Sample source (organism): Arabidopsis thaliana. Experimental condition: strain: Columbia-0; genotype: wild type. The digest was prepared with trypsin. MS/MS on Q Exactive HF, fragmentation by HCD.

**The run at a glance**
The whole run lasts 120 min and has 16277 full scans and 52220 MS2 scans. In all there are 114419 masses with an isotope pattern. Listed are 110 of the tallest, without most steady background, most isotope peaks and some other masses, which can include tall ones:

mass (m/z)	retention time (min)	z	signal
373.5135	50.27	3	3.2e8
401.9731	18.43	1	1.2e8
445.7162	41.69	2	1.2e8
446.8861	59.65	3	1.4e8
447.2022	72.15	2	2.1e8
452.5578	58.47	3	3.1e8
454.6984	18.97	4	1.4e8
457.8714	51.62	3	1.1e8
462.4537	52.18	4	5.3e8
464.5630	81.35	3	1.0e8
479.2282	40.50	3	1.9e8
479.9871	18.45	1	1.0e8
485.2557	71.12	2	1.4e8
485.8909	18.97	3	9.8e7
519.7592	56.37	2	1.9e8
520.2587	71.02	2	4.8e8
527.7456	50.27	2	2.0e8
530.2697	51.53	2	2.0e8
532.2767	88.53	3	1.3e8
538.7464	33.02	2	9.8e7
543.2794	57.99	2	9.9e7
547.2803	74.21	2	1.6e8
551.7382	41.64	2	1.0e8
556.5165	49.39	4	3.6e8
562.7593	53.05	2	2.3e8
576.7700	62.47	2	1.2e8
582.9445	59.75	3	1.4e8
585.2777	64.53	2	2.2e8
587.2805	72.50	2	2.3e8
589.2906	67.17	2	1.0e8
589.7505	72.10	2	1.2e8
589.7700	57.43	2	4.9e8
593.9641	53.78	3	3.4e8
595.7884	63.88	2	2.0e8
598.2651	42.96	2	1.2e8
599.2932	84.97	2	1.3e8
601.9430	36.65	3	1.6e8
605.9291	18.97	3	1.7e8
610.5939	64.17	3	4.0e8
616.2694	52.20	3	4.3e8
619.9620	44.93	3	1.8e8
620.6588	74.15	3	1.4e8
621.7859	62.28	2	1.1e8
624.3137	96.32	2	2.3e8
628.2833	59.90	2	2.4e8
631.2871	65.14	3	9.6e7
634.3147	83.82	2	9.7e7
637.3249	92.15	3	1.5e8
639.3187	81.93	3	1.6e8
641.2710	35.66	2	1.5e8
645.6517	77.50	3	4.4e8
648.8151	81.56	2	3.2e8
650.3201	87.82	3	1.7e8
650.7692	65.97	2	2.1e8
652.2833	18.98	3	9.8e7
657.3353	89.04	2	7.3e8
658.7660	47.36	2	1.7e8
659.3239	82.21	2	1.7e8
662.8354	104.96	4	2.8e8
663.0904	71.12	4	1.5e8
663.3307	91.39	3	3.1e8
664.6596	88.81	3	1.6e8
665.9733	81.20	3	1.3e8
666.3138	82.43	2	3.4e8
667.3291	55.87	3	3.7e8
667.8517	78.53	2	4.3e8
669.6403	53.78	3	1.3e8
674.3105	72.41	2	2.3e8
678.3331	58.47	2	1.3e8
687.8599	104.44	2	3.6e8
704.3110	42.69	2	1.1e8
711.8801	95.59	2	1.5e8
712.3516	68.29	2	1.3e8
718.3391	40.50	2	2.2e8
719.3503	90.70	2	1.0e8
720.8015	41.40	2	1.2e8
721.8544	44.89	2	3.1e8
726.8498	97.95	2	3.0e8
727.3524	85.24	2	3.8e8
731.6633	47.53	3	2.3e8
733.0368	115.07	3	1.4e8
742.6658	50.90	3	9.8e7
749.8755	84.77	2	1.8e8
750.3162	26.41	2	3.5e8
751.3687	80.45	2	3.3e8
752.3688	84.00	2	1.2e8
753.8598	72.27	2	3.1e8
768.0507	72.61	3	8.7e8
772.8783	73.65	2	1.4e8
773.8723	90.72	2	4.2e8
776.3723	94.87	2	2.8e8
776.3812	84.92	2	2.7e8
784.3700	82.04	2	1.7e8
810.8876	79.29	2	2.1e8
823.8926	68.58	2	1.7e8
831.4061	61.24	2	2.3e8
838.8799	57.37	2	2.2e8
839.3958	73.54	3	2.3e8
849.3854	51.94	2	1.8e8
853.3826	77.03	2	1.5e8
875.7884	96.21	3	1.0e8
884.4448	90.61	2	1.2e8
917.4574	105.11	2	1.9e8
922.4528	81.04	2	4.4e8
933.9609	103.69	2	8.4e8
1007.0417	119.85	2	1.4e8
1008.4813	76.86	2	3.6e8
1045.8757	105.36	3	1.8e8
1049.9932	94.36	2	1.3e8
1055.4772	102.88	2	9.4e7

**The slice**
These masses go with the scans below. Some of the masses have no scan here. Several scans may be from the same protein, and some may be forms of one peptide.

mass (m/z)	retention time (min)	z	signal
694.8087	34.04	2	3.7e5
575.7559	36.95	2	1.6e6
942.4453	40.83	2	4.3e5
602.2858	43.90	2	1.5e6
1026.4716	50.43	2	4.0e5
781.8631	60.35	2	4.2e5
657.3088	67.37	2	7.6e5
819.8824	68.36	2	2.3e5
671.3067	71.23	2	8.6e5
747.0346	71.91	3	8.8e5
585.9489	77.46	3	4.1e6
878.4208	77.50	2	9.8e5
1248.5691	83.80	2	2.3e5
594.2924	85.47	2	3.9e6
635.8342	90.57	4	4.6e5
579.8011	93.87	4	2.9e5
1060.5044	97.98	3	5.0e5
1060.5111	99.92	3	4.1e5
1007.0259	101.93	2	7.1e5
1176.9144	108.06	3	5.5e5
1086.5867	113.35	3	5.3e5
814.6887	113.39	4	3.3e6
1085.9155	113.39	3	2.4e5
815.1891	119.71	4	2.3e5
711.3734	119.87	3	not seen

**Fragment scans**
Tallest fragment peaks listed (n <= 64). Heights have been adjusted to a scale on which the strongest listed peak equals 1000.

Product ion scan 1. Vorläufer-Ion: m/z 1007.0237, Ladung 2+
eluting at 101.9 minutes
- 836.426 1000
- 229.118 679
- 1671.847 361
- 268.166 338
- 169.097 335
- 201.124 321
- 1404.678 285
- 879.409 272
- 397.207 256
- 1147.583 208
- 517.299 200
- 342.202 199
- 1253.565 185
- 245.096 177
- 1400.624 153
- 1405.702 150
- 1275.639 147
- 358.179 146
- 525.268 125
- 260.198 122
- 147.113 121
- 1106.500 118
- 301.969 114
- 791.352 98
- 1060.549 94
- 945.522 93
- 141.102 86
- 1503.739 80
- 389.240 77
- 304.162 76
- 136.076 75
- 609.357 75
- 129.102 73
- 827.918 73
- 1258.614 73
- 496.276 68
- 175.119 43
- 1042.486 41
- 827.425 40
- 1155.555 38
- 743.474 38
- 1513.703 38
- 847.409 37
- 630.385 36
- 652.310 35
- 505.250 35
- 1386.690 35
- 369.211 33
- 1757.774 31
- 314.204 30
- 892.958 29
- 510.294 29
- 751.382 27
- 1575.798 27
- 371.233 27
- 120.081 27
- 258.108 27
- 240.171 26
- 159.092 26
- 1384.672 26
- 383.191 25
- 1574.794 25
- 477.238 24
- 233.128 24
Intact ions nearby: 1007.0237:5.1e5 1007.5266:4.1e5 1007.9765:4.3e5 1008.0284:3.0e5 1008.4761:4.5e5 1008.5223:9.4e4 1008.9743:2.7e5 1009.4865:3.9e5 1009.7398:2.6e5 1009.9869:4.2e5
Assignment: DLIPAVEQSDSDLIQEIK
Assignment confidence: 0.99
Source protein: Exocyst complex component EXO70C1 (EXO70C1, Q9FY95)
Peaks accounted for: 147.113 (y(1)); 260.198 (y(2)); 389.240 (y(3)); 517.299 (y(4)); 630.385 (y(5)); 743.474 (y(6)); 945.522 (y(8)); 1060.549 (y(9)); 1147.583 (y(10)); 1275.639 (y(11)); 1404.678 (y(12)); 1503.739 (y(13)); 1574.794 (y(14)); 1671.847 (y(15)); 836.426 (y(15)++); 892.958 (y(16)++); 229.118 (b(2)); 342.202 (b(3)); 510.294 (b(5)); 609.357 (b(6)); 1155.555 (b(11)); 129.102 (y(1)-H2O); 371.233 (y(3)-H2O); 1258.614 (y(11)-NH3); 1386.690 (y(12)-H2O); 827.425 (y(15)-H2O++); 827.918 (y(15)-NH3++); 1253.565 (b(12)-NH3); 201.124 (a(2)); 314.204 (a(3)); 141.102 (int PA-CO); 169.097 (int PA); 258.108 (int EQ); 268.166 (int PAV); 397.207 (int PAVE); 525.268 (int PAVEQ); 1575.798 (y(14) 13C)

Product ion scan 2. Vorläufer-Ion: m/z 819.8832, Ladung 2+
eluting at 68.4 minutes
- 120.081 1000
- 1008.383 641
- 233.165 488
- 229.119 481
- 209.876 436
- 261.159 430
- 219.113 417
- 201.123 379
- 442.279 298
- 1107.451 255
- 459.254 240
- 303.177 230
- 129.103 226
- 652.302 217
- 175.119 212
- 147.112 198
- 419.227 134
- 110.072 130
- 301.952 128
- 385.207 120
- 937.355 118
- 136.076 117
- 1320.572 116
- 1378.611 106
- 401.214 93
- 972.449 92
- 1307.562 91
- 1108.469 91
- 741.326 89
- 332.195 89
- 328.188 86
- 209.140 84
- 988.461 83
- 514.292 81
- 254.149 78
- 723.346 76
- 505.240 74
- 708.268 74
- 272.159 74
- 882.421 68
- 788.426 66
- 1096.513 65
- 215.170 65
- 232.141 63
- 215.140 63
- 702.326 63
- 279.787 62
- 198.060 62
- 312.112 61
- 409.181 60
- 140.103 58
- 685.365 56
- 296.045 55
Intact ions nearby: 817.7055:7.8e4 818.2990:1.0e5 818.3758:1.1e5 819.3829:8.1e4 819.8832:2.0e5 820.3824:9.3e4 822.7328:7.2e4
Assignment: FIASLVANDDESSDR
Assignment confidence: 0.99
Source protein: Transducin/WD40 repeat-like superfamily protein (At3g45620, F4J6P6)
Peaks accounted for: 175.119 (y(1)); 708.268 (y(6)); 937.355 (y(8)); 1008.383 (y(9)); 1107.451 (y(10)); 1307.562 (y(12)); 1378.611 (y(13)); 261.159 (b(2)); 332.195 (b(3)); 419.227 (b(4)); 401.214 (b(4)-H2O); 233.165 (a(2)); 201.123 (int SL); 254.149 (int IAS-H2O); 272.159 (int IAS); 120.081 (immonium F)

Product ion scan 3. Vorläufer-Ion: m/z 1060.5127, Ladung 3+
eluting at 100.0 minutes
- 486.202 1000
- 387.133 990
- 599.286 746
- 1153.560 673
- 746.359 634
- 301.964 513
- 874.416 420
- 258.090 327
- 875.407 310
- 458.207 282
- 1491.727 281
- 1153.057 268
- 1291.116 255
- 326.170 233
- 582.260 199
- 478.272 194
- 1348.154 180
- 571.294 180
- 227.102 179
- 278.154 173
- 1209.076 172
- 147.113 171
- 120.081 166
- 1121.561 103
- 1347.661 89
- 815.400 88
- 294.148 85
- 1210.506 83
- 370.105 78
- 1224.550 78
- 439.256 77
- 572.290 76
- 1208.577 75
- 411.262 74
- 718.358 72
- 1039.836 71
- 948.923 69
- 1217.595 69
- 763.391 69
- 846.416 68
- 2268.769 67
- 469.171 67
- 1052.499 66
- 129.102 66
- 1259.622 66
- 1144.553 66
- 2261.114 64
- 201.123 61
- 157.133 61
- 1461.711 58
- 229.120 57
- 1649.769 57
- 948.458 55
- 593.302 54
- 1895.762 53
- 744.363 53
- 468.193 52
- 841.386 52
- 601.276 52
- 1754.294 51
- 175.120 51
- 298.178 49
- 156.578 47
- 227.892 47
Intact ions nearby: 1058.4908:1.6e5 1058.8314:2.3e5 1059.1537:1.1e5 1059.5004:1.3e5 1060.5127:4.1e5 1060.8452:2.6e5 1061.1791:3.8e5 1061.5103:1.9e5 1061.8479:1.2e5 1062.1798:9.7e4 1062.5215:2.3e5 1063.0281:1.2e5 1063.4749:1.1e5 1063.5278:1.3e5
Assignment: C(cam)PEVLFQPSLIGM(ox)EAPGIHETTYN(deam)SIMK
Assignment confidence: 0.90
Source protein: Actin-7 (ACT7, P53492)
Peaks accounted for: 147.113 (y(1)); 278.154 (y(2)); 478.272 (y(4)); 593.302 (y(5)); 1224.550 (y(10)); 1491.727 (y(13)); 846.416 (y(15)++); 1153.560 (y(21)++); 1217.595 (y(22)++); 1291.116 (y(23)++); 1347.661 (y(24)++); 1461.711 (y(26)++); 258.090 (b(2)); 387.133 (b(3)); 486.202 (b(4)); 599.286 (b(5)); 746.359 (b(6)); 874.416 (b(7)); 129.102 (y(1)-H2O); 1052.499 (y(19)-H2O++); 1121.561 (y(21)-CH4SO++); 1144.553 (y(21)-H2O++); 1208.577 (y(22)-H2O++); 1209.076 (y(22)-NH3++); 468.193 (b(4)-H2O); 1153.057 (b(21)-H2O++); 458.207 (a(4)); 571.294 (a(5)); 718.358 (a(6)); 201.123 (int SL); 227.102 (int PE); 229.120 (int EV); 298.178 (int PSL); 326.170 (int PEV); 411.262 (int PSLI); 439.256 (int PEVL); 120.081 (immonium F); 1348.154 (y(24)++ 13C)

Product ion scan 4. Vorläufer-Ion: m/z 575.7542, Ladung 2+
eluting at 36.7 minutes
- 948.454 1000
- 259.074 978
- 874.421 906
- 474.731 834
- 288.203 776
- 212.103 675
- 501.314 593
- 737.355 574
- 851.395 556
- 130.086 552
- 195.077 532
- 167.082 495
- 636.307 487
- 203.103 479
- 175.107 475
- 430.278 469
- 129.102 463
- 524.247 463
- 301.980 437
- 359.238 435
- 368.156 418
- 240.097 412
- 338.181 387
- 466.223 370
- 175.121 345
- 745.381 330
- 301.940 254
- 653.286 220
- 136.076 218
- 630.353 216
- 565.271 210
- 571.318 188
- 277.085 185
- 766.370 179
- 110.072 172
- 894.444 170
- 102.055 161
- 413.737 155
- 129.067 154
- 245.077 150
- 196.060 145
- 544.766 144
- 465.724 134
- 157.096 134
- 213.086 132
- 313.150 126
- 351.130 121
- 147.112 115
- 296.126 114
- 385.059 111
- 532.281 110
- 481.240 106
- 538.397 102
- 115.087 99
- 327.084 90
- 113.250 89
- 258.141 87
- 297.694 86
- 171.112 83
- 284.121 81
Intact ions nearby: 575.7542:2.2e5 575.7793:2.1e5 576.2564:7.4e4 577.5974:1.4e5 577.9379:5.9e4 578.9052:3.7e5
Assignment: EM(ox)EDEAAALR
Assignment confidence: 0.99
Source protein: Polyadenylate-binding protein 2 (PABN2, Q9FJN9)
Peaks accounted for: 175.121 (y(1)); 288.203 (y(2)); 359.238 (y(3)); 430.278 (y(4)); 501.314 (y(5)); 630.353 (y(6)); 745.381 (y(7)); 874.421 (y(8)); 277.085 (b(2)); 213.086 (b(2)-CH4SO); 259.074 (b(2)-H2O); 102.055 (a(1))

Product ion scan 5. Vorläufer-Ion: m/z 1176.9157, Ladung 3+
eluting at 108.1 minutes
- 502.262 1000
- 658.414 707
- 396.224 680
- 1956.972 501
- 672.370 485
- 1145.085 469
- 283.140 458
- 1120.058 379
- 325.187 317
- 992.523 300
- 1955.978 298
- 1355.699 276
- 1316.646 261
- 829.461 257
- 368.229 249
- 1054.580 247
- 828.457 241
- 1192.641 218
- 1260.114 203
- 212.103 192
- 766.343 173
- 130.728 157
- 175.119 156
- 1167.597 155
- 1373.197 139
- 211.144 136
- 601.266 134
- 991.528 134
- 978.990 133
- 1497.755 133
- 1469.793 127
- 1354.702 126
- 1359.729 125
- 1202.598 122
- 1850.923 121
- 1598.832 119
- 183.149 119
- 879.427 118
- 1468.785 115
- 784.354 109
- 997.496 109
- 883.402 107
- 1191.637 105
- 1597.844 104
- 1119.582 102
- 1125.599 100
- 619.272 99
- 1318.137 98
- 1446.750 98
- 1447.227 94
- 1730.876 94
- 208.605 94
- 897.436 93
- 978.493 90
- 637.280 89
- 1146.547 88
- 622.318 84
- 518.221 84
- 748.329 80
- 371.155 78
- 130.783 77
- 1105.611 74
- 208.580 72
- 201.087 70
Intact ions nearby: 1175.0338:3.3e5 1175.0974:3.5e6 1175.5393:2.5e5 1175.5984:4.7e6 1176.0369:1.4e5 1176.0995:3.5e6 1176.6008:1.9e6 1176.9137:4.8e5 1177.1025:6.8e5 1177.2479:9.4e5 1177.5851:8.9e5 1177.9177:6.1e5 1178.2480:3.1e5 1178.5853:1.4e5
Assignment: AETSFTFILDDPAGNSFIENPHAPSPDPSLTIK
Assignment confidence: 0.90
Source protein: hypothetical protein (AT9943_LOCUS19789, A0A7G2FCY5)
Peaks accounted for: 658.414 (y(6)); 1054.580 (y(10)); 1125.599 (y(11)); 1359.729 (y(13)); 1145.085 (y(22)++); 1202.598 (y(23)++); 1260.114 (y(24)++); 1316.646 (y(25)++); 1373.197 (y(26)++); 1446.750 (y(27)++); 201.087 (b(2)); 637.280 (b(6)); 784.354 (b(7)); 897.436 (b(8)); 371.155 (b(4)-H2O); 518.221 (b(5)-H2O); 619.272 (b(6)-H2O); 766.343 (b(7)-H2O); 879.427 (b(8)-H2O); 992.523 (b(9)-H2O)

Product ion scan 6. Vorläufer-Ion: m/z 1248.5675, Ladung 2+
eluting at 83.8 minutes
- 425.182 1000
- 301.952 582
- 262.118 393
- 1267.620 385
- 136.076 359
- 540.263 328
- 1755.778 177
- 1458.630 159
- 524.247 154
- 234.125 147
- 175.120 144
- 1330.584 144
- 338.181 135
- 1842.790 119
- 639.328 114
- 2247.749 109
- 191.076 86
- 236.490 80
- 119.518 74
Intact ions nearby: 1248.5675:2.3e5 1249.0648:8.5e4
Assignment: NFYVESPTVQAM(ox)TEQDVAMYR selected as M+1
Assignment confidence: 0.99
Source protein: DEAD-box ATP-dependent RNA helicase 30 (RH30, Q8W4R3)
Peaks accounted for: 175.120 (y(1)); 338.181 (y(2)); 540.263 (y(4)); 639.328 (y(5)); 1330.584 (y(11)); 1458.630 (y(12)); 1755.778 (y(15)); 262.118 (b(2)); 425.182 (b(3)); 524.247 (b(4)); 234.125 (a(2)); 136.076 (immonium Y)

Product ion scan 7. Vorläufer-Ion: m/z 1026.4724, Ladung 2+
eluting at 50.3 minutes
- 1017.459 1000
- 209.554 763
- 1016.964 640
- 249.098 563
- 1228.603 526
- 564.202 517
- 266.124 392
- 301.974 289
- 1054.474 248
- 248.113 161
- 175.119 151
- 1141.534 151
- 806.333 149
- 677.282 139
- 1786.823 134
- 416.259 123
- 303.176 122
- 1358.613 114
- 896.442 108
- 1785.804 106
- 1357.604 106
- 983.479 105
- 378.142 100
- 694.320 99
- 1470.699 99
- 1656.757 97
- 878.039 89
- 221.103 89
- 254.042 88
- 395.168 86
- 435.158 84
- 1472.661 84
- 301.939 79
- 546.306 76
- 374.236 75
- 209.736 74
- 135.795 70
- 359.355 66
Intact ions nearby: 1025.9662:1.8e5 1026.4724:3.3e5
Assignment: no reliable match

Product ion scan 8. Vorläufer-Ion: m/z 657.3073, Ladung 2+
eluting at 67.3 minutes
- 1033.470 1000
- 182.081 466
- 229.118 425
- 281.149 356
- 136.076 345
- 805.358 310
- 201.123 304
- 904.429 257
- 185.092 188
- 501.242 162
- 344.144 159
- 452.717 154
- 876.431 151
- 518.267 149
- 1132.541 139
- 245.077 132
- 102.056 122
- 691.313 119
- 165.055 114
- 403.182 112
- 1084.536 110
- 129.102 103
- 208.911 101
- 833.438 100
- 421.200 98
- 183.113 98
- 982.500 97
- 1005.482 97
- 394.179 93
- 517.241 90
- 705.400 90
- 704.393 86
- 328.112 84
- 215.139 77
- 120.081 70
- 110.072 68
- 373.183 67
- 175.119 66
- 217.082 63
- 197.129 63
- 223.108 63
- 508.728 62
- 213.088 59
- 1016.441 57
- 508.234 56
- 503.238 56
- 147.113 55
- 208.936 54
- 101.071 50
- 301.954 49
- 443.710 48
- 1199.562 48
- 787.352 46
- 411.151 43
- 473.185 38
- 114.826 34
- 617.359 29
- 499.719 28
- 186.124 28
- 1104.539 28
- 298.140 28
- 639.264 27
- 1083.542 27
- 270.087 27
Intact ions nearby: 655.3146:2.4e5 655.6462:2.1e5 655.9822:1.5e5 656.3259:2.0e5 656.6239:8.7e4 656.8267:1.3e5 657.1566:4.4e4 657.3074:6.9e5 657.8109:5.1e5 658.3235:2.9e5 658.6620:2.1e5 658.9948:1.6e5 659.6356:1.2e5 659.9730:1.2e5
Assignment: RSEQW(kyn)NVEVY
Assignment confidence: 0.90
Source protein: Ferredoxin--NADP reductase, leaf isozyme 1, chloroplastic (LFNR1, Q9FKW6)
Peaks accounted for: 182.081 (y(1)); 281.149 (y(2)); 373.183 (b(3)); 501.242 (b(4)); 691.313 (b(5)); 805.358 (b(6)); 403.182 (b(6)++); 904.429 (b(7)); 452.717 (b(7)++); 1033.470 (b(8)); 517.241 (b(8)++); 1132.541 (b(9)); 787.352 (b(6)-H2O); 394.179 (b(6)-H2O++); 443.710 (b(7)-H2O++); 1016.441 (b(8)-NH3); 508.234 (b(8)-H2O++); 508.728 (b(8)-NH3++); 876.431 (a(7)); 1104.539 (a(9)); 201.123 (int VE-CO); 217.082 (int SE); 229.118 (int VE); 101.071 (immonium Q); 102.056 (immonium E); 136.076 (immonium Y)

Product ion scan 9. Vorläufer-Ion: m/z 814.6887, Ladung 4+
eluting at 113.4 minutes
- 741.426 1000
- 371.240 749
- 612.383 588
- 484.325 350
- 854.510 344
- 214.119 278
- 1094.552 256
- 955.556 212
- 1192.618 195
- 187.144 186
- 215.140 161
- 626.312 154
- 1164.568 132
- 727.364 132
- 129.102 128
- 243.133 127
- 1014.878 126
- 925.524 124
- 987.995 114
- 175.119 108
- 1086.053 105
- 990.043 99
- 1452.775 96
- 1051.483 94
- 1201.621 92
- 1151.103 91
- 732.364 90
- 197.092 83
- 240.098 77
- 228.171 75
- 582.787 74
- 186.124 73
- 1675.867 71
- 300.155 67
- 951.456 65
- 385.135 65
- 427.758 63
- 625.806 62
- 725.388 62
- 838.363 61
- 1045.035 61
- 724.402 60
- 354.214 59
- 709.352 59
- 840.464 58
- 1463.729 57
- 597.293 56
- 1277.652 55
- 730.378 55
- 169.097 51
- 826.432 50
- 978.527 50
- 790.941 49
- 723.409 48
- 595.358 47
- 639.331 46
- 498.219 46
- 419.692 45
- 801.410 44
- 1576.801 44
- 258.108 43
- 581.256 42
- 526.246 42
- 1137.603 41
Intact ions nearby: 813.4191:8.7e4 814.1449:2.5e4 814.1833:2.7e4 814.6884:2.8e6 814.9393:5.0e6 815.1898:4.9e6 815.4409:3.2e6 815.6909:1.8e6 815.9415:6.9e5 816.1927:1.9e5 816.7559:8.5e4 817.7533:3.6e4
Assignment: VNPPDHYIDILEGIVKPDGDITIEQLPVR
Assignment confidence: 0.99
Source protein: Putative white-brown complex homolog protein 30 (WBC30, Q9SJK6)
Peaks accounted for: 175.119 (y(1)); 371.240 (y(3)); 186.124 (y(3)++); 484.325 (y(4)); 612.383 (y(5)); 741.426 (y(6)); 854.510 (y(7)); 427.758 (y(7)++); 955.556 (y(8)); 1452.775 (y(13)); 790.941 (y(14)++); 840.464 (y(15)++); 925.524 (y(17)++); 990.043 (y(18)++); 1014.878 (y(27)+++); 214.119 (b(2)); 1051.483 (b(9)); 526.246 (b(9)++); 1164.568 (b(10)); 582.787 (b(10)++); 1277.652 (b(11)); 639.331 (b(11)++); 1463.729 (b(13)); 732.364 (b(13)++); 1576.801 (b(14)); 1675.867 (b(15)); 1094.552 (b(20)++); 1201.621 (b(22)++); 801.410 (b(22)+++); 354.214 (y(3)-NH3); 595.358 (y(5)-NH3); 723.409 (y(6)-H2O); 724.402 (y(6)-NH3); 197.092 (b(2)-NH3); 1192.618 (b(22)-H2O++); 187.144 (int IT-CO); 215.140 (int IT); 228.171 (int VK); 240.098 (int EQ-H2O); 243.133 (int LE); 258.108 (int EQ); 300.155 (int LEG); 385.135 (int PDGD); 498.219 (int PDGDI)

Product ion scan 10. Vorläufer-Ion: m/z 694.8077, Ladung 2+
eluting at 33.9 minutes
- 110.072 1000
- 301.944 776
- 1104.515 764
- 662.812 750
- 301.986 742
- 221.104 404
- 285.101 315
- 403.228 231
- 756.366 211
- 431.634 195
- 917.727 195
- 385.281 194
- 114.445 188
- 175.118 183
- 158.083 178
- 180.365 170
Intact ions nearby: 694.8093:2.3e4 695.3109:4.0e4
Assignment: HM(ox)EELTNDVER
Assignment confidence: 0.90
Source protein: hypothetical protein (AT9943_LOCUS13587, A0A7G2EV12)
Peaks accounted for: 175.118 (y(1)); 403.228 (y(3)); 1104.515 (y(9)); 285.101 (b(2)); 221.104 (b(2)-CH4SO); 662.812 (prec-CH4SO++); 110.072 (immonium H)

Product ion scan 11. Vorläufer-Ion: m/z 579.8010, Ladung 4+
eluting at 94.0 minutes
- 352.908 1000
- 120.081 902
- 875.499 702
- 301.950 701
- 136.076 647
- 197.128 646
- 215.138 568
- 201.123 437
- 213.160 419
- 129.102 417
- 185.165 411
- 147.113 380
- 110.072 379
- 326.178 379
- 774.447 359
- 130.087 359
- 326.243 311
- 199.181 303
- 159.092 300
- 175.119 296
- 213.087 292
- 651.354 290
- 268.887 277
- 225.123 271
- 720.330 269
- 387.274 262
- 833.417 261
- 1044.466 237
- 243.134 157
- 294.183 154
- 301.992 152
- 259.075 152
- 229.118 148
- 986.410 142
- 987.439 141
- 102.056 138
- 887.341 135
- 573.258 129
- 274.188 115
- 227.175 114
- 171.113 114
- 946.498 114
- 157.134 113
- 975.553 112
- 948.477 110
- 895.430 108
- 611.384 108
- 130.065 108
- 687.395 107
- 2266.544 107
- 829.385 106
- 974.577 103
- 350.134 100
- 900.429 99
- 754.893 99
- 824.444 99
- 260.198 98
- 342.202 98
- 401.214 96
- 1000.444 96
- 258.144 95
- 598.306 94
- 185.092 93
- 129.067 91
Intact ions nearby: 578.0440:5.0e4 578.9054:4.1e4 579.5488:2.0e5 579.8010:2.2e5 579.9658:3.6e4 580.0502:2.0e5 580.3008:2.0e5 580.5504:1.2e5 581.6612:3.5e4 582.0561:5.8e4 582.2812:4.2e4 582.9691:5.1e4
Assignment: ELVDMHGFSPDIVTYHTLIK selected as M+1
Assignment confidence: 0.90
Source protein: Pentatricopeptide repeat-containing protein At2g16880 (At2g16880, Q9ZVX5)
Peaks accounted for: 147.113 (y(1)); 260.198 (y(2)); 611.384 (y(5)); 774.447 (y(6)); 875.499 (y(7)); 974.577 (y(8)); 243.134 (b(2)); 342.202 (b(3)); 129.102 (y(1)-H2O); 130.087 (y(1)-NH3); 225.123 (b(2)-H2O); 102.056 (a(1)); 215.138 (a(2)); 110.072 (immonium H); 120.081 (immonium F); 136.076 (immonium Y)

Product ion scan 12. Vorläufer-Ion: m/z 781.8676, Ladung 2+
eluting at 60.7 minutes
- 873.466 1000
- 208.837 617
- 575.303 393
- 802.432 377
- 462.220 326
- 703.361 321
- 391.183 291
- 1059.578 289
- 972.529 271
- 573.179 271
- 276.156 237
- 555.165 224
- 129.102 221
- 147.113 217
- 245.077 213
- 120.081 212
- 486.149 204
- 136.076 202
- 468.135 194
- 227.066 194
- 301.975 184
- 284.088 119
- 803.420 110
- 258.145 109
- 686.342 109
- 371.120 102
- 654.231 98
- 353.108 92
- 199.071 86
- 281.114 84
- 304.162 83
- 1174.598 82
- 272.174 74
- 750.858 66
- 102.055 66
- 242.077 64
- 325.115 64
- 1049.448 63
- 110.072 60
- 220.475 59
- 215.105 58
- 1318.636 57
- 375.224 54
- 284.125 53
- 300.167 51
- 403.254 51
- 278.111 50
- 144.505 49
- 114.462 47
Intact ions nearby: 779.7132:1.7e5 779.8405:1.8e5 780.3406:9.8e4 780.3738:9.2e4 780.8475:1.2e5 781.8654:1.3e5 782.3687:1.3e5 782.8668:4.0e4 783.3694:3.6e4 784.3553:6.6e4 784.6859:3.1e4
Assignment: EDGSDSVAVQLADEK
Assignment confidence: 0.90
Source protein: Diphosphomevalonate decarboxylase MVD2, peroxisomal (MVD2, F4JCU3)
Peaks accounted for: 147.113 (y(1)); 276.156 (y(2)); 391.183 (y(3)); 462.220 (y(4)); 575.303 (y(5)); 703.361 (y(6)); 802.432 (y(7)); 873.466 (y(8)); 972.529 (y(9)); 1059.578 (y(10)); 1174.598 (y(11)); 1318.636 (y(13)); 245.077 (b(2)); 129.102 (y(1)-H2O); 258.145 (y(2)-H2O); 686.342 (y(6)-NH3); 227.066 (b(2)-H2O); 284.088 (b(3)-H2O); 371.120 (b(4)-H2O); 486.149 (b(5)-H2O); 573.179 (b(6)-H2O); 102.055 (a(1))

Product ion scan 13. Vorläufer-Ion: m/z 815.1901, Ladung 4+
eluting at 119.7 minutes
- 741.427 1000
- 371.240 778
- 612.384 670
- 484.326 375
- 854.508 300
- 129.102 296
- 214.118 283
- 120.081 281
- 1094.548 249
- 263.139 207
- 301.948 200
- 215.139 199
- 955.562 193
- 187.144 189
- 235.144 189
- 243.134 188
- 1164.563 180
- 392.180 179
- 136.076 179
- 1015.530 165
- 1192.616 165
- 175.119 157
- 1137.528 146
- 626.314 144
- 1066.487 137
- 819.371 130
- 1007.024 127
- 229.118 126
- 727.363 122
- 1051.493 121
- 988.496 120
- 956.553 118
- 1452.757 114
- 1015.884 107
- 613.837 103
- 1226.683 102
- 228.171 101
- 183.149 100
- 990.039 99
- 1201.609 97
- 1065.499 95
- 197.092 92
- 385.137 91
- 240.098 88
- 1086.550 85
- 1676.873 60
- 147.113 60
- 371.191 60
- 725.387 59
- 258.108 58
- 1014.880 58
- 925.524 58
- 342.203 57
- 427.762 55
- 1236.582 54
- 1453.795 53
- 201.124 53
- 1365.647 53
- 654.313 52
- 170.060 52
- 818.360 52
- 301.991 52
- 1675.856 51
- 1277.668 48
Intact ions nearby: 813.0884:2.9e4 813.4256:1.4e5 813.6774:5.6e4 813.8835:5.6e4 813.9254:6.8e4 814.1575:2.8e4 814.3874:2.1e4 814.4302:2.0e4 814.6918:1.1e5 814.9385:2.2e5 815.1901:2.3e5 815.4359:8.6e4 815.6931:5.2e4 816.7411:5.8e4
Assignment: VNPPDHYIDILEGIVKPDGDITIEQLPVR selected as M+2
Assignment confidence: 0.99
Source protein: Putative white-brown complex homolog protein 30 (WBC30, Q9SJK6)
Peaks accounted for: 175.119 (y(1)); 371.240 (y(3)); 484.326 (y(4)); 612.384 (y(5)); 741.427 (y(6)); 854.508 (y(7)); 427.762 (y(7)++); 955.562 (y(8)); 1452.757 (y(13)); 925.524 (y(17)++); 990.039 (y(18)++); 1014.880 (y(27)+++); 214.118 (b(2)); 1051.493 (b(9)); 1164.563 (b(10)); 1277.668 (b(11)); 1675.856 (b(15)); 1094.548 (b(20)++); 1201.609 (b(22)++); 197.092 (b(2)-NH3); 1192.616 (b(22)-H2O++); 187.144 (int IT-CO); 201.124 (int ID-CO); 215.139 (int IT); 228.171 (int VK); 229.118 (int ID); 240.098 (int EQ-H2O); 243.134 (int LE); 258.108 (int EQ); 342.203 (int IDI); 371.191 (int IEQ); 385.137 (int PDGD); 392.180 (int YID); 136.076 (immonium Y); 1676.873 (b(15) 13C)

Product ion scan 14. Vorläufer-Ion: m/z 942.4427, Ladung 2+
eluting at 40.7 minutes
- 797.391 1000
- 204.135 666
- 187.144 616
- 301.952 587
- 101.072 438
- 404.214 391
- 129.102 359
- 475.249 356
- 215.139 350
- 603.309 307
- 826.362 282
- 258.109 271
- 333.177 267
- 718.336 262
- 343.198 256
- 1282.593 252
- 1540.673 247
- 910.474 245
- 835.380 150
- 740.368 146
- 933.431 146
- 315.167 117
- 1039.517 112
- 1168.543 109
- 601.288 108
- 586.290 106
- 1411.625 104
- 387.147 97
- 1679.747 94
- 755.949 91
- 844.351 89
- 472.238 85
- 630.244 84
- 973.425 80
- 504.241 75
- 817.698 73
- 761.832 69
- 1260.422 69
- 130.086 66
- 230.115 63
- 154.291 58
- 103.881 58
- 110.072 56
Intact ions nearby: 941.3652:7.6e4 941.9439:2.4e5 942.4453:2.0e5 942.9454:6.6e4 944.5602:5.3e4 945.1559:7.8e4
Assignment: TLQEENEEIGHQAAEGK selected as M+1
Assignment confidence: 0.99
Source protein: hypothetical protein (AT9943_LOCUS13587, A0A7G2EV12)
Peaks accounted for: 204.135 (y(2)); 333.177 (y(3)); 404.214 (y(4)); 475.249 (y(5)); 603.309 (y(6)); 740.368 (y(7)); 797.391 (y(8)); 910.474 (y(9)); 1039.517 (y(10)); 1282.593 (y(12)); 1540.673 (y(14)); 215.139 (b(2)); 343.198 (b(3)); 472.238 (b(4)); 601.288 (b(5)); 1679.747 (b(15)); 129.102 (y(1)-H2O); 130.086 (y(1)-NH3); 315.167 (y(3)-H2O); 586.290 (y(6)-NH3); 826.362 (b(7)-H2O); 187.144 (a(2)); 933.431 (prec-NH3++); 230.115 (int QE-CO); 258.109 (int QE); 101.072 (immonium Q); 110.072 (immonium H)

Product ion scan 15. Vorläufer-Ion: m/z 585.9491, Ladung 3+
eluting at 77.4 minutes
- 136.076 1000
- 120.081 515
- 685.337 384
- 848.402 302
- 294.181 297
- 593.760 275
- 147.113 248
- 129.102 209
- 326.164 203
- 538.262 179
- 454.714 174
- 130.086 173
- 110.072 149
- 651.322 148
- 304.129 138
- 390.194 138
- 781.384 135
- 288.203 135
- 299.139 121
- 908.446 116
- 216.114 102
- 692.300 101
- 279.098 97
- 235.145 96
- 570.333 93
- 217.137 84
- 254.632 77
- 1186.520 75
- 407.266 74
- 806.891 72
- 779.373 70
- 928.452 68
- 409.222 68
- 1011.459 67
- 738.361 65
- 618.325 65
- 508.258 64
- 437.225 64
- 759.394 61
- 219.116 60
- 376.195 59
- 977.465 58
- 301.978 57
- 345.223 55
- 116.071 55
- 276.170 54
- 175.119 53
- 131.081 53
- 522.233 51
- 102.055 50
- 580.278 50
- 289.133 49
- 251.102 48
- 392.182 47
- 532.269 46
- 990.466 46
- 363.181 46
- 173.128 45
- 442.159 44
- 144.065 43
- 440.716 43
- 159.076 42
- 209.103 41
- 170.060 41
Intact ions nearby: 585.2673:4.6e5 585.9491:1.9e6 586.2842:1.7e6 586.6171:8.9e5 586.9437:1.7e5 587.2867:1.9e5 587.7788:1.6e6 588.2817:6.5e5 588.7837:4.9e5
Assignment: (ac)-THRVDQEYDYLFK
Assignment confidence: 0.99
Source protein: Ras-related protein RABA2c (RABA2C, Q96283)
Peaks accounted for: 147.113 (y(1)); 294.181 (y(2)); 407.266 (y(3)); 570.333 (y(4)); 977.465 (y(7)); 738.361 (y(11)++); 806.891 (y(12)++); 538.262 (y(12)+++); 144.065 (b(1)); 437.225 (b(3)); 219.116 (b(3)++); 651.322 (b(5)); 326.164 (b(5)++); 779.373 (b(6)); 390.194 (b(6)++); 454.714 (b(7)++); 1186.520 (b(9)); 593.760 (b(9)++); 129.102 (y(1)-H2O); 130.086 (y(1)-NH3); 276.170 (y(2)-H2O); 116.071 (a(1)); 580.278 (prec-NH3+++); 251.102 (int YD-CO); 279.098 (int YD); 392.182 (int DYL); 442.159 (int YDY); 102.055 (immonium E); 110.072 (immonium H); 120.081 (immonium F); 136.076 (immonium Y)

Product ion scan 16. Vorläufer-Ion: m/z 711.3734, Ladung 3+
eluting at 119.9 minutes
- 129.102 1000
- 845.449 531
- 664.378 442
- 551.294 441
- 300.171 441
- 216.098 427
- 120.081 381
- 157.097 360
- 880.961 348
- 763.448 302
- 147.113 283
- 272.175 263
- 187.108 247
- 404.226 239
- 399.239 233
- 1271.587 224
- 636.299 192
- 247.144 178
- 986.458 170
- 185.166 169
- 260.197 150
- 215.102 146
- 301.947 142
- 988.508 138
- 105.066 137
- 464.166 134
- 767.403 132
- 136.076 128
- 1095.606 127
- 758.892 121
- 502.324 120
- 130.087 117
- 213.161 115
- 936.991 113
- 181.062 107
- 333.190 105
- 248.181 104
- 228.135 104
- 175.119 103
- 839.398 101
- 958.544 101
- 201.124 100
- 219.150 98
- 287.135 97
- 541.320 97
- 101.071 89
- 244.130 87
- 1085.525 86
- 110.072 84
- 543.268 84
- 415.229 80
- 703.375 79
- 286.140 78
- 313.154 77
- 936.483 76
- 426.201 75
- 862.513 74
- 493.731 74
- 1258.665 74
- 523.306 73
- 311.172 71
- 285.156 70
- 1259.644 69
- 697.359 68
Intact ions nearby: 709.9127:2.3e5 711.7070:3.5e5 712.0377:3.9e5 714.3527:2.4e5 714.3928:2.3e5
Assignment: GVSQAGVQFYHDLIDELIK
Assignment confidence: 0.99
Source protein: Beta-glucosidase 23 (BGLU23, Q9SR37)
Peaks accounted for: 147.113 (y(1)); 260.197 (y(2)); 502.324 (y(4)); 958.544 (y(8)); 1095.606 (y(9)); 1258.665 (y(10)); 703.375 (y(11)++); 767.403 (y(12)++); 845.449 (y(14)++); 880.961 (y(15)++); 988.508 (y(17)++); 157.097 (b(2)); 244.130 (b(3)); 130.087 (y(1)-NH3); 300.171 (y(5)-H2O++); 758.892 (y(12)-NH3++); 936.483 (y(16)-NH3++); 426.201 (b(5)-NH3); 1271.587 (b(12)-H2O); 636.299 (b(12)-H2O++); 129.102 (a(2)); 187.108 (int VS); 216.098 (int SQ); 228.135 (int VQ); 285.156 (int GVQ); 287.135 (int SQA); 101.071 (immonium Q); 110.072 (immonium H); 120.081 (immonium F); 136.076 (immonium Y); 936.991 (y(16)-NH3++ 13C)

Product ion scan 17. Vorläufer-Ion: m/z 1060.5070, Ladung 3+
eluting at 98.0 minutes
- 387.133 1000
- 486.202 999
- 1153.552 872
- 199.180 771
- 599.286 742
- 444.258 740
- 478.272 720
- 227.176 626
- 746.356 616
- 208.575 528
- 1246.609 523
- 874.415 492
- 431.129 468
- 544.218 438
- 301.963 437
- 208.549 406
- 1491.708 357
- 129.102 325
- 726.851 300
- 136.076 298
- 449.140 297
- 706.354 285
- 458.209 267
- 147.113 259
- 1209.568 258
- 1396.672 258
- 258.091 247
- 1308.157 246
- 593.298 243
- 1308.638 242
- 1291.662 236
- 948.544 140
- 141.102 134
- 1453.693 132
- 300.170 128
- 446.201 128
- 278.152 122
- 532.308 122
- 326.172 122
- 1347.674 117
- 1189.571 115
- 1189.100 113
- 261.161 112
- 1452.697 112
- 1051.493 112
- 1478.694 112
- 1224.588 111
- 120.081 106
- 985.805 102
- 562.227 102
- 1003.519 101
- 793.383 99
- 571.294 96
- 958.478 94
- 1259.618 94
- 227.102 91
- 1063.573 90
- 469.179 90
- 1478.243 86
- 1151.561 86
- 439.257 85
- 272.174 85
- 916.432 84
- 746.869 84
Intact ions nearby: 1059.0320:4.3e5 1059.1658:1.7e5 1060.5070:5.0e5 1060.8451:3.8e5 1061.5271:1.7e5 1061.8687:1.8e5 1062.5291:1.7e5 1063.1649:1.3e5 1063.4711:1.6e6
The same precursor as scan 3, but 2 min earlier. Recurring here: that scan's b(7), y(1), y(2), y(4), y(5), y(13), y(21)++ and y(24)++.
Assignment: C(cam)PEVLFQPSLIGM(ox)EAPGIHETTYN(deam)SIMK
Assignment confidence: 0.90
Source protein: Actin-7 (ACT7, P53492)
Peaks accounted for: 147.113 (y(1)); 278.152 (y(2)); 478.272 (y(4)); 593.298 (y(5)); 1491.708 (y(13)); 1153.552 (y(21)++); 1347.674 (y(24)++); 258.091 (b(2)); 387.133 (b(3)); 486.202 (b(4)); 599.286 (b(5)); 746.356 (b(6)); 874.415 (b(7)); 129.102 (y(1)-H2O); 1452.697 (y(26)-H2O++); 458.209 (a(4)); 571.294 (a(5)); 199.180 (int LI-CO); 227.102 (int PE); 227.176 (int LI); 261.161 (int LF); 326.172 (int PEV); 439.257 (int PEVL); 120.081 (immonium F); 136.076 (immonium Y)

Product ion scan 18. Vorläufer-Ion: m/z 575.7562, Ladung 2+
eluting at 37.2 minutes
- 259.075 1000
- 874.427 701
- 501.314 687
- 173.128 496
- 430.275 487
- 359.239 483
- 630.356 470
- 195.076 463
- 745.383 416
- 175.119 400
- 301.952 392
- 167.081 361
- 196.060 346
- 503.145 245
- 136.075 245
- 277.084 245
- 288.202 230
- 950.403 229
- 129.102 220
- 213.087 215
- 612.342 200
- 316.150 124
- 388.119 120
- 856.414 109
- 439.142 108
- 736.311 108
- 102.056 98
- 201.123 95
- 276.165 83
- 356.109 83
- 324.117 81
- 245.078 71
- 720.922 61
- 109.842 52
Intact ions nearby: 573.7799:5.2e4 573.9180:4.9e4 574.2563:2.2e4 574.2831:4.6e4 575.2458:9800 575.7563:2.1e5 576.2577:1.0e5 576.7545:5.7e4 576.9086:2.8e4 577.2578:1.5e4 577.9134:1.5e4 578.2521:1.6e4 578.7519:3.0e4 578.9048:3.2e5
The same precursor as scan 4. Recurring here: that scan's y(1), y(2), y(3), y(4), y(5), y(6), y(7) and y(8).
Assignment: EM(ox)EDEAAALR
Assignment confidence: 0.99
Source protein: Polyadenylate-binding protein 2 (PABN2, Q9FJN9)
Peaks accounted for: 175.119 (y(1)); 288.202 (y(2)); 359.239 (y(3)); 430.275 (y(4)); 501.314 (y(5)); 630.356 (y(6)); 745.383 (y(7)); 874.427 (y(8)); 277.084 (b(2)); 612.342 (y(6)-H2O); 856.414 (y(8)-H2O); 213.087 (b(2)-CH4SO); 259.075 (b(2)-H2O); 388.119 (b(3)-H2O); 503.145 (b(4)-H2O); 102.056 (a(1)); 245.078 (int ED)

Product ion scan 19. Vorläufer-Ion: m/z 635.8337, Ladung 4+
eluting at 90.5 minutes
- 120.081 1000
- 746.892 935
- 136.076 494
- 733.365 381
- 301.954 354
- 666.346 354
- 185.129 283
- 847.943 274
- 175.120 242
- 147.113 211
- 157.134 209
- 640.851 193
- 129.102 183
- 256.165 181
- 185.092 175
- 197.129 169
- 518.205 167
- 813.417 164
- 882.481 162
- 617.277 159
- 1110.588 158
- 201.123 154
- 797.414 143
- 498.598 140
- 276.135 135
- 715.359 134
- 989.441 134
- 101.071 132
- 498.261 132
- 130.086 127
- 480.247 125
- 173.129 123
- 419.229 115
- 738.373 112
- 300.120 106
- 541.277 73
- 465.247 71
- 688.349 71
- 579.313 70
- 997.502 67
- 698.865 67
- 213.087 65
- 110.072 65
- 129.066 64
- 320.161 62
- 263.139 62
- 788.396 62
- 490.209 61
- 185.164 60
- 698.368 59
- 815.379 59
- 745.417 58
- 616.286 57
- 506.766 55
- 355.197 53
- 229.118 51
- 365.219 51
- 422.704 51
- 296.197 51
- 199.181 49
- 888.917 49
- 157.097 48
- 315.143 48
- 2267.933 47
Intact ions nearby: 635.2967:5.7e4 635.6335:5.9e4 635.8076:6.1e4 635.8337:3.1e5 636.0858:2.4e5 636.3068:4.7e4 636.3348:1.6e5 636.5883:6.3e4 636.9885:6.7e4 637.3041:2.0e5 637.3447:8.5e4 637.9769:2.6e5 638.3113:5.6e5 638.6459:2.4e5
Assignment: QWGYVVITTPDGILDHEEAIKR
Assignment confidence: 0.99
Source protein: Small ribosomal subunit protein uS8my (RPS15AE, Q9M0E0)
Peaks accounted for: 175.120 (y(1)); 745.417 (y(6)); 882.481 (y(7)); 997.502 (y(8)); 1110.588 (y(9)); 640.851 (y(11)++); 698.368 (y(12)++); 746.892 (y(13)++); 498.261 (y(13)+++); 797.414 (y(14)++); 847.943 (y(15)++); 315.143 (b(2)); 733.365 (b(6)); 738.373 (y(13)-NH3++); 788.396 (y(14)-H2O++); 518.205 (b(4)-NH3); 616.286 (b(5)-H2O); 617.277 (b(5)-NH3); 715.359 (b(6)-H2O); 101.071 (a(1)); 157.134 (int AI-CO); 185.092 (int PD-CO); 185.129 (int AI); 201.123 (int LD-CO); 213.087 (int PD); 229.118 (int LD); 263.139 (int YV); 320.161 (int GYV); 419.229 (int GYVV); 110.072 (immonium H); 136.076 (immonium Y); 498.598 (y(13)+++ 13C); 698.865 (y(12)++ 13C)

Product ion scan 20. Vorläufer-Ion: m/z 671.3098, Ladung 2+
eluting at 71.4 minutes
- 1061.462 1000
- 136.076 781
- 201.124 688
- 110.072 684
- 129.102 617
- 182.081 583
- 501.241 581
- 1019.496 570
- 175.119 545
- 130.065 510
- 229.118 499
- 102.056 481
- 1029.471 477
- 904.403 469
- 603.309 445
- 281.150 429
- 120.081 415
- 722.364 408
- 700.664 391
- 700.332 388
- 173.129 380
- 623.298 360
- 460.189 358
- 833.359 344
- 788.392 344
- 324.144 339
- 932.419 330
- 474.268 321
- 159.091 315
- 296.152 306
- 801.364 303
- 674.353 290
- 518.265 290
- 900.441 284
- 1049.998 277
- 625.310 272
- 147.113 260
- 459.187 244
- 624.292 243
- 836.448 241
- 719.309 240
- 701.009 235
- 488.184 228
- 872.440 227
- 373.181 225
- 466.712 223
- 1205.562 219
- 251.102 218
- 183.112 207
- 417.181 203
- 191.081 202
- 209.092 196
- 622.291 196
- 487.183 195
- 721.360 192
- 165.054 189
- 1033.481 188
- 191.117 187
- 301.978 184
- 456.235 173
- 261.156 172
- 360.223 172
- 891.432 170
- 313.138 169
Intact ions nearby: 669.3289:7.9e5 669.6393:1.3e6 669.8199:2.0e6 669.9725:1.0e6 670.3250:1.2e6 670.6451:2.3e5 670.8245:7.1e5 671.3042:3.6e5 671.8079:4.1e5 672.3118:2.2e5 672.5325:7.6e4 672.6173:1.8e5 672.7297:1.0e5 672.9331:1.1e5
Compared with scan 8, this peptide measures about 28.00 Da heavier. Shared peaks include scan 8's b(3), b(4), y(1) and y(2). Shifted by that mass, divided by the ion's charge: scan 8's b(5) to 719.309, b(6) to 833.359, b(6)++ to 417.181, b(7) to 932.419, b(7)++ to 466.712.
Assignment: RSEQW(diox)NVEVY
Assignment confidence: 0.90
Source protein: Ferredoxin--NADP reductase, leaf isozyme 1, chloroplastic (LFNR1, Q9FKW6)
Peaks accounted for: 182.081 (y(1)); 281.150 (y(2)); 623.298 (y(5)); 373.181 (b(3)); 501.241 (b(4)); 719.309 (b(5)); 833.359 (b(6)); 417.181 (b(6)++); 932.419 (b(7)); 466.712 (b(7)++); 1061.462 (b(8)); 102.056 (immonium E); 136.076 (immonium Y); 159.091 (immonium W)

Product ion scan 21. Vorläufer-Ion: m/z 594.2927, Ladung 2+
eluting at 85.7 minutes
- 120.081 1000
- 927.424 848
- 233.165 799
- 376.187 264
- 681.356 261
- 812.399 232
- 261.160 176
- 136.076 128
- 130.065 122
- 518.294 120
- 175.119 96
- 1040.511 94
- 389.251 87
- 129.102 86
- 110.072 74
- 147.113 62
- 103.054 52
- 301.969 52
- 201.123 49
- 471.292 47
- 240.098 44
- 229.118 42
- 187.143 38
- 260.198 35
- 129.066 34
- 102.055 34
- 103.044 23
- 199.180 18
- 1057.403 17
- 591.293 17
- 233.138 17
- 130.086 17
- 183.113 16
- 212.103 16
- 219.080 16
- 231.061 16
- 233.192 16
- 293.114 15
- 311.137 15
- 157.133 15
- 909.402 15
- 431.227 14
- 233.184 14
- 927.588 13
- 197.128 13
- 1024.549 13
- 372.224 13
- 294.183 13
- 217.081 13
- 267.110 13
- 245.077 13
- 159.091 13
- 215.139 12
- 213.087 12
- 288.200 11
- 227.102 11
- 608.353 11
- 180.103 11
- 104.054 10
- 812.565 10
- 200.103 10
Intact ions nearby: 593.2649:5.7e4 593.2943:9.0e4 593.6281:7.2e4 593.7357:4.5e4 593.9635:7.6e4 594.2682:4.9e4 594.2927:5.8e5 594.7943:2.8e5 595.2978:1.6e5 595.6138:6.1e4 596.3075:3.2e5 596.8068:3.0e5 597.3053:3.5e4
Assignment: FLDMYETLR
Assignment confidence: 0.99
Source protein: Exocyst complex component EXO70C1 (EXO70C1, Q9FY95)
Peaks accounted for: 175.119 (y(1)); 288.200 (y(2)); 389.251 (y(3)); 518.294 (y(4)); 681.356 (y(5)); 812.399 (y(6)); 927.424 (y(7)); 1040.511 (y(8)); 261.160 (b(2)); 376.187 (b(3)); 372.224 (y(3)-NH3); 233.165 (a(2)); 187.143 (int TL-CO); 197.128 (int TL-H2O); 201.123 (int LD-CO); 215.139 (int TL); 229.118 (int LD); 293.114 (int YE); 102.055 (immonium E); 104.054 (immonium M); 120.081 (immonium F); 136.076 (immonium Y)

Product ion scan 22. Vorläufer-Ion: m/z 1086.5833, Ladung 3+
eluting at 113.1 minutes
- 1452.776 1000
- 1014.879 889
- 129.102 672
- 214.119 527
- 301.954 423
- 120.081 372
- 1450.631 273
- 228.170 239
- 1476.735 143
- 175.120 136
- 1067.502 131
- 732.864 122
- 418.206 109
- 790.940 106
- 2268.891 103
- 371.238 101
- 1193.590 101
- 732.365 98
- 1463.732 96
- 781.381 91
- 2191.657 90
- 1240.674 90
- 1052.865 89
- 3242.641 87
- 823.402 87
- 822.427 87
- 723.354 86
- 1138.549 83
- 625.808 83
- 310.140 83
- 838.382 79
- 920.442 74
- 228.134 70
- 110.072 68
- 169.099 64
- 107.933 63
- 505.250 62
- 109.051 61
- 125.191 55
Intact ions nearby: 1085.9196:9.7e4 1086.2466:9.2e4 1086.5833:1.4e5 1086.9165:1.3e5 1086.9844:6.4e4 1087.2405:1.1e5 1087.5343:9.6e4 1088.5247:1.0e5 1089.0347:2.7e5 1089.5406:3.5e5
Assignment: VNPPDHYIDILEGIVKPDGDITIEQLPVR selected as M+2
Assignment confidence: 0.90
Source protein: Putative white-brown complex homolog protein 30 (WBC30, Q9SJK6)
Peaks accounted for: 175.120 (y(1)); 371.238 (y(3)); 1452.776 (y(13)); 790.940 (y(14)++); 1014.879 (y(27)+++); 214.119 (b(2)); 1463.732 (b(13)); 732.365 (b(13)++); 505.250 (b(5)-H2O); 723.354 (b(13)-H2O++); 310.140 (int PPD); 110.072 (immonium H); 732.864 (b(13)++ 13C)

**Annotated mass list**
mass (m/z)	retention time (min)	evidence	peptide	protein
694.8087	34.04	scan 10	HM(ox)EELTNDVER	hypothetical protein (A0A7G2EV12)
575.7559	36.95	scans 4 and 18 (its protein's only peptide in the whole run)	EM(ox)EDEAAALR	PABN2 (rests on one peptide)
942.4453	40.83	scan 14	TLQEENEEIGHQAAEGK selected as M+1	hypothetical protein (A0A7G2EV12)
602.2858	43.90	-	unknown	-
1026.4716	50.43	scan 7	unknown	-
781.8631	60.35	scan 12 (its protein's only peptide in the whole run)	EDGSDSVAVQLADEK	MVD2 (rests on one peptide)
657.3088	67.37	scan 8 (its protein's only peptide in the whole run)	RSEQW(kyn)NVEVY	LFNR1 (rests on one peptide)
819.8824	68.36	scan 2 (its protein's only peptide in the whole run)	FIASLVANDDESSDR	Transducin/WD40 repeat-like superfamily protein (F4J6P6) (rests on one peptide)
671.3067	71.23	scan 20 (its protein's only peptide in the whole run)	RSEQW(diox)NVEVY	LFNR1 (rests on one peptide)
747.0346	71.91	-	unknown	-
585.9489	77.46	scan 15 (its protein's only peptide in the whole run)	(ac)-THRVDQEYDYLFK	RABA2C (rests on one peptide)
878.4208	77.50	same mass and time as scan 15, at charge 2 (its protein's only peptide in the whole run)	(ac)-THRVDQEYDYLFK	RABA2C (rests on one peptide)
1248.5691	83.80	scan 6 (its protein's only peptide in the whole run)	NFYVESPTVQAM(ox)TEQDVAMYR selected as M+1	RH30 (rests on one peptide)
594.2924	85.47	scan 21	FLDMYETLR	EXO70C1
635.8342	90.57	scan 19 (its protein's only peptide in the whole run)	QWGYVVITTPDGILDHEEAIKR	RPS15AE (rests on one peptide)
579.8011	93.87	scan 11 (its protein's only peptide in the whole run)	ELVDMHGFSPDIVTYHTLIK selected as M+1	At2g16880 (rests on one peptide)
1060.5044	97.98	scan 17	C(cam)PEVLFQPSLIGM(ox)EAPGIHETTYN(deam)SIMK	ACT7
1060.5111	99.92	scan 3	C(cam)PEVLFQPSLIGM(ox)EAPGIHETTYN(deam)SIMK	ACT7
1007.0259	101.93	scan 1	DLIPAVEQSDSDLIQEIK	EXO70C1
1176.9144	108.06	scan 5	AETSFTFILDDPAGNSFIENPHAPSPDPSLTIK	hypothetical protein (A0A7G2FCY5)
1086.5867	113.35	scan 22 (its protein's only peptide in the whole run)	VNPPDHYIDILEGIVKPDGDITIEQLPVR selected as M+2	WBC30 (rests on one peptide)
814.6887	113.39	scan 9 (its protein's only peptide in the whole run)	VNPPDHYIDILEGIVKPDGDITIEQLPVR	WBC30 (rests on one peptide)
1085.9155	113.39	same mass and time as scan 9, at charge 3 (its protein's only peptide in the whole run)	VNPPDHYIDILEGIVKPDGDITIEQLPVR	WBC30 (rests on one peptide)
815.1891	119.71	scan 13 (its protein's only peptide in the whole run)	VNPPDHYIDILEGIVKPDGDITIEQLPVR selected as M+2	WBC30 (rests on one peptide)
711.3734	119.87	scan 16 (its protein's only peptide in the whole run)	GVSQAGVQFYHDLIDELIK	BGLU23 (rests on one peptide)

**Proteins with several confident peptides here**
- Scans 1 and 21: 2 peptides of Exocyst complex component EXO70C1 (EXO70C1, Q9FY95). These scans cover residues 342-368 of its 653 residues.
- Scans 10 and 14: 2 peptides of hypothetical protein (AT9943_LOCUS13587, A0A7G2EV12). These scans cover residues 221-237 and 265-275 of its 618 residues.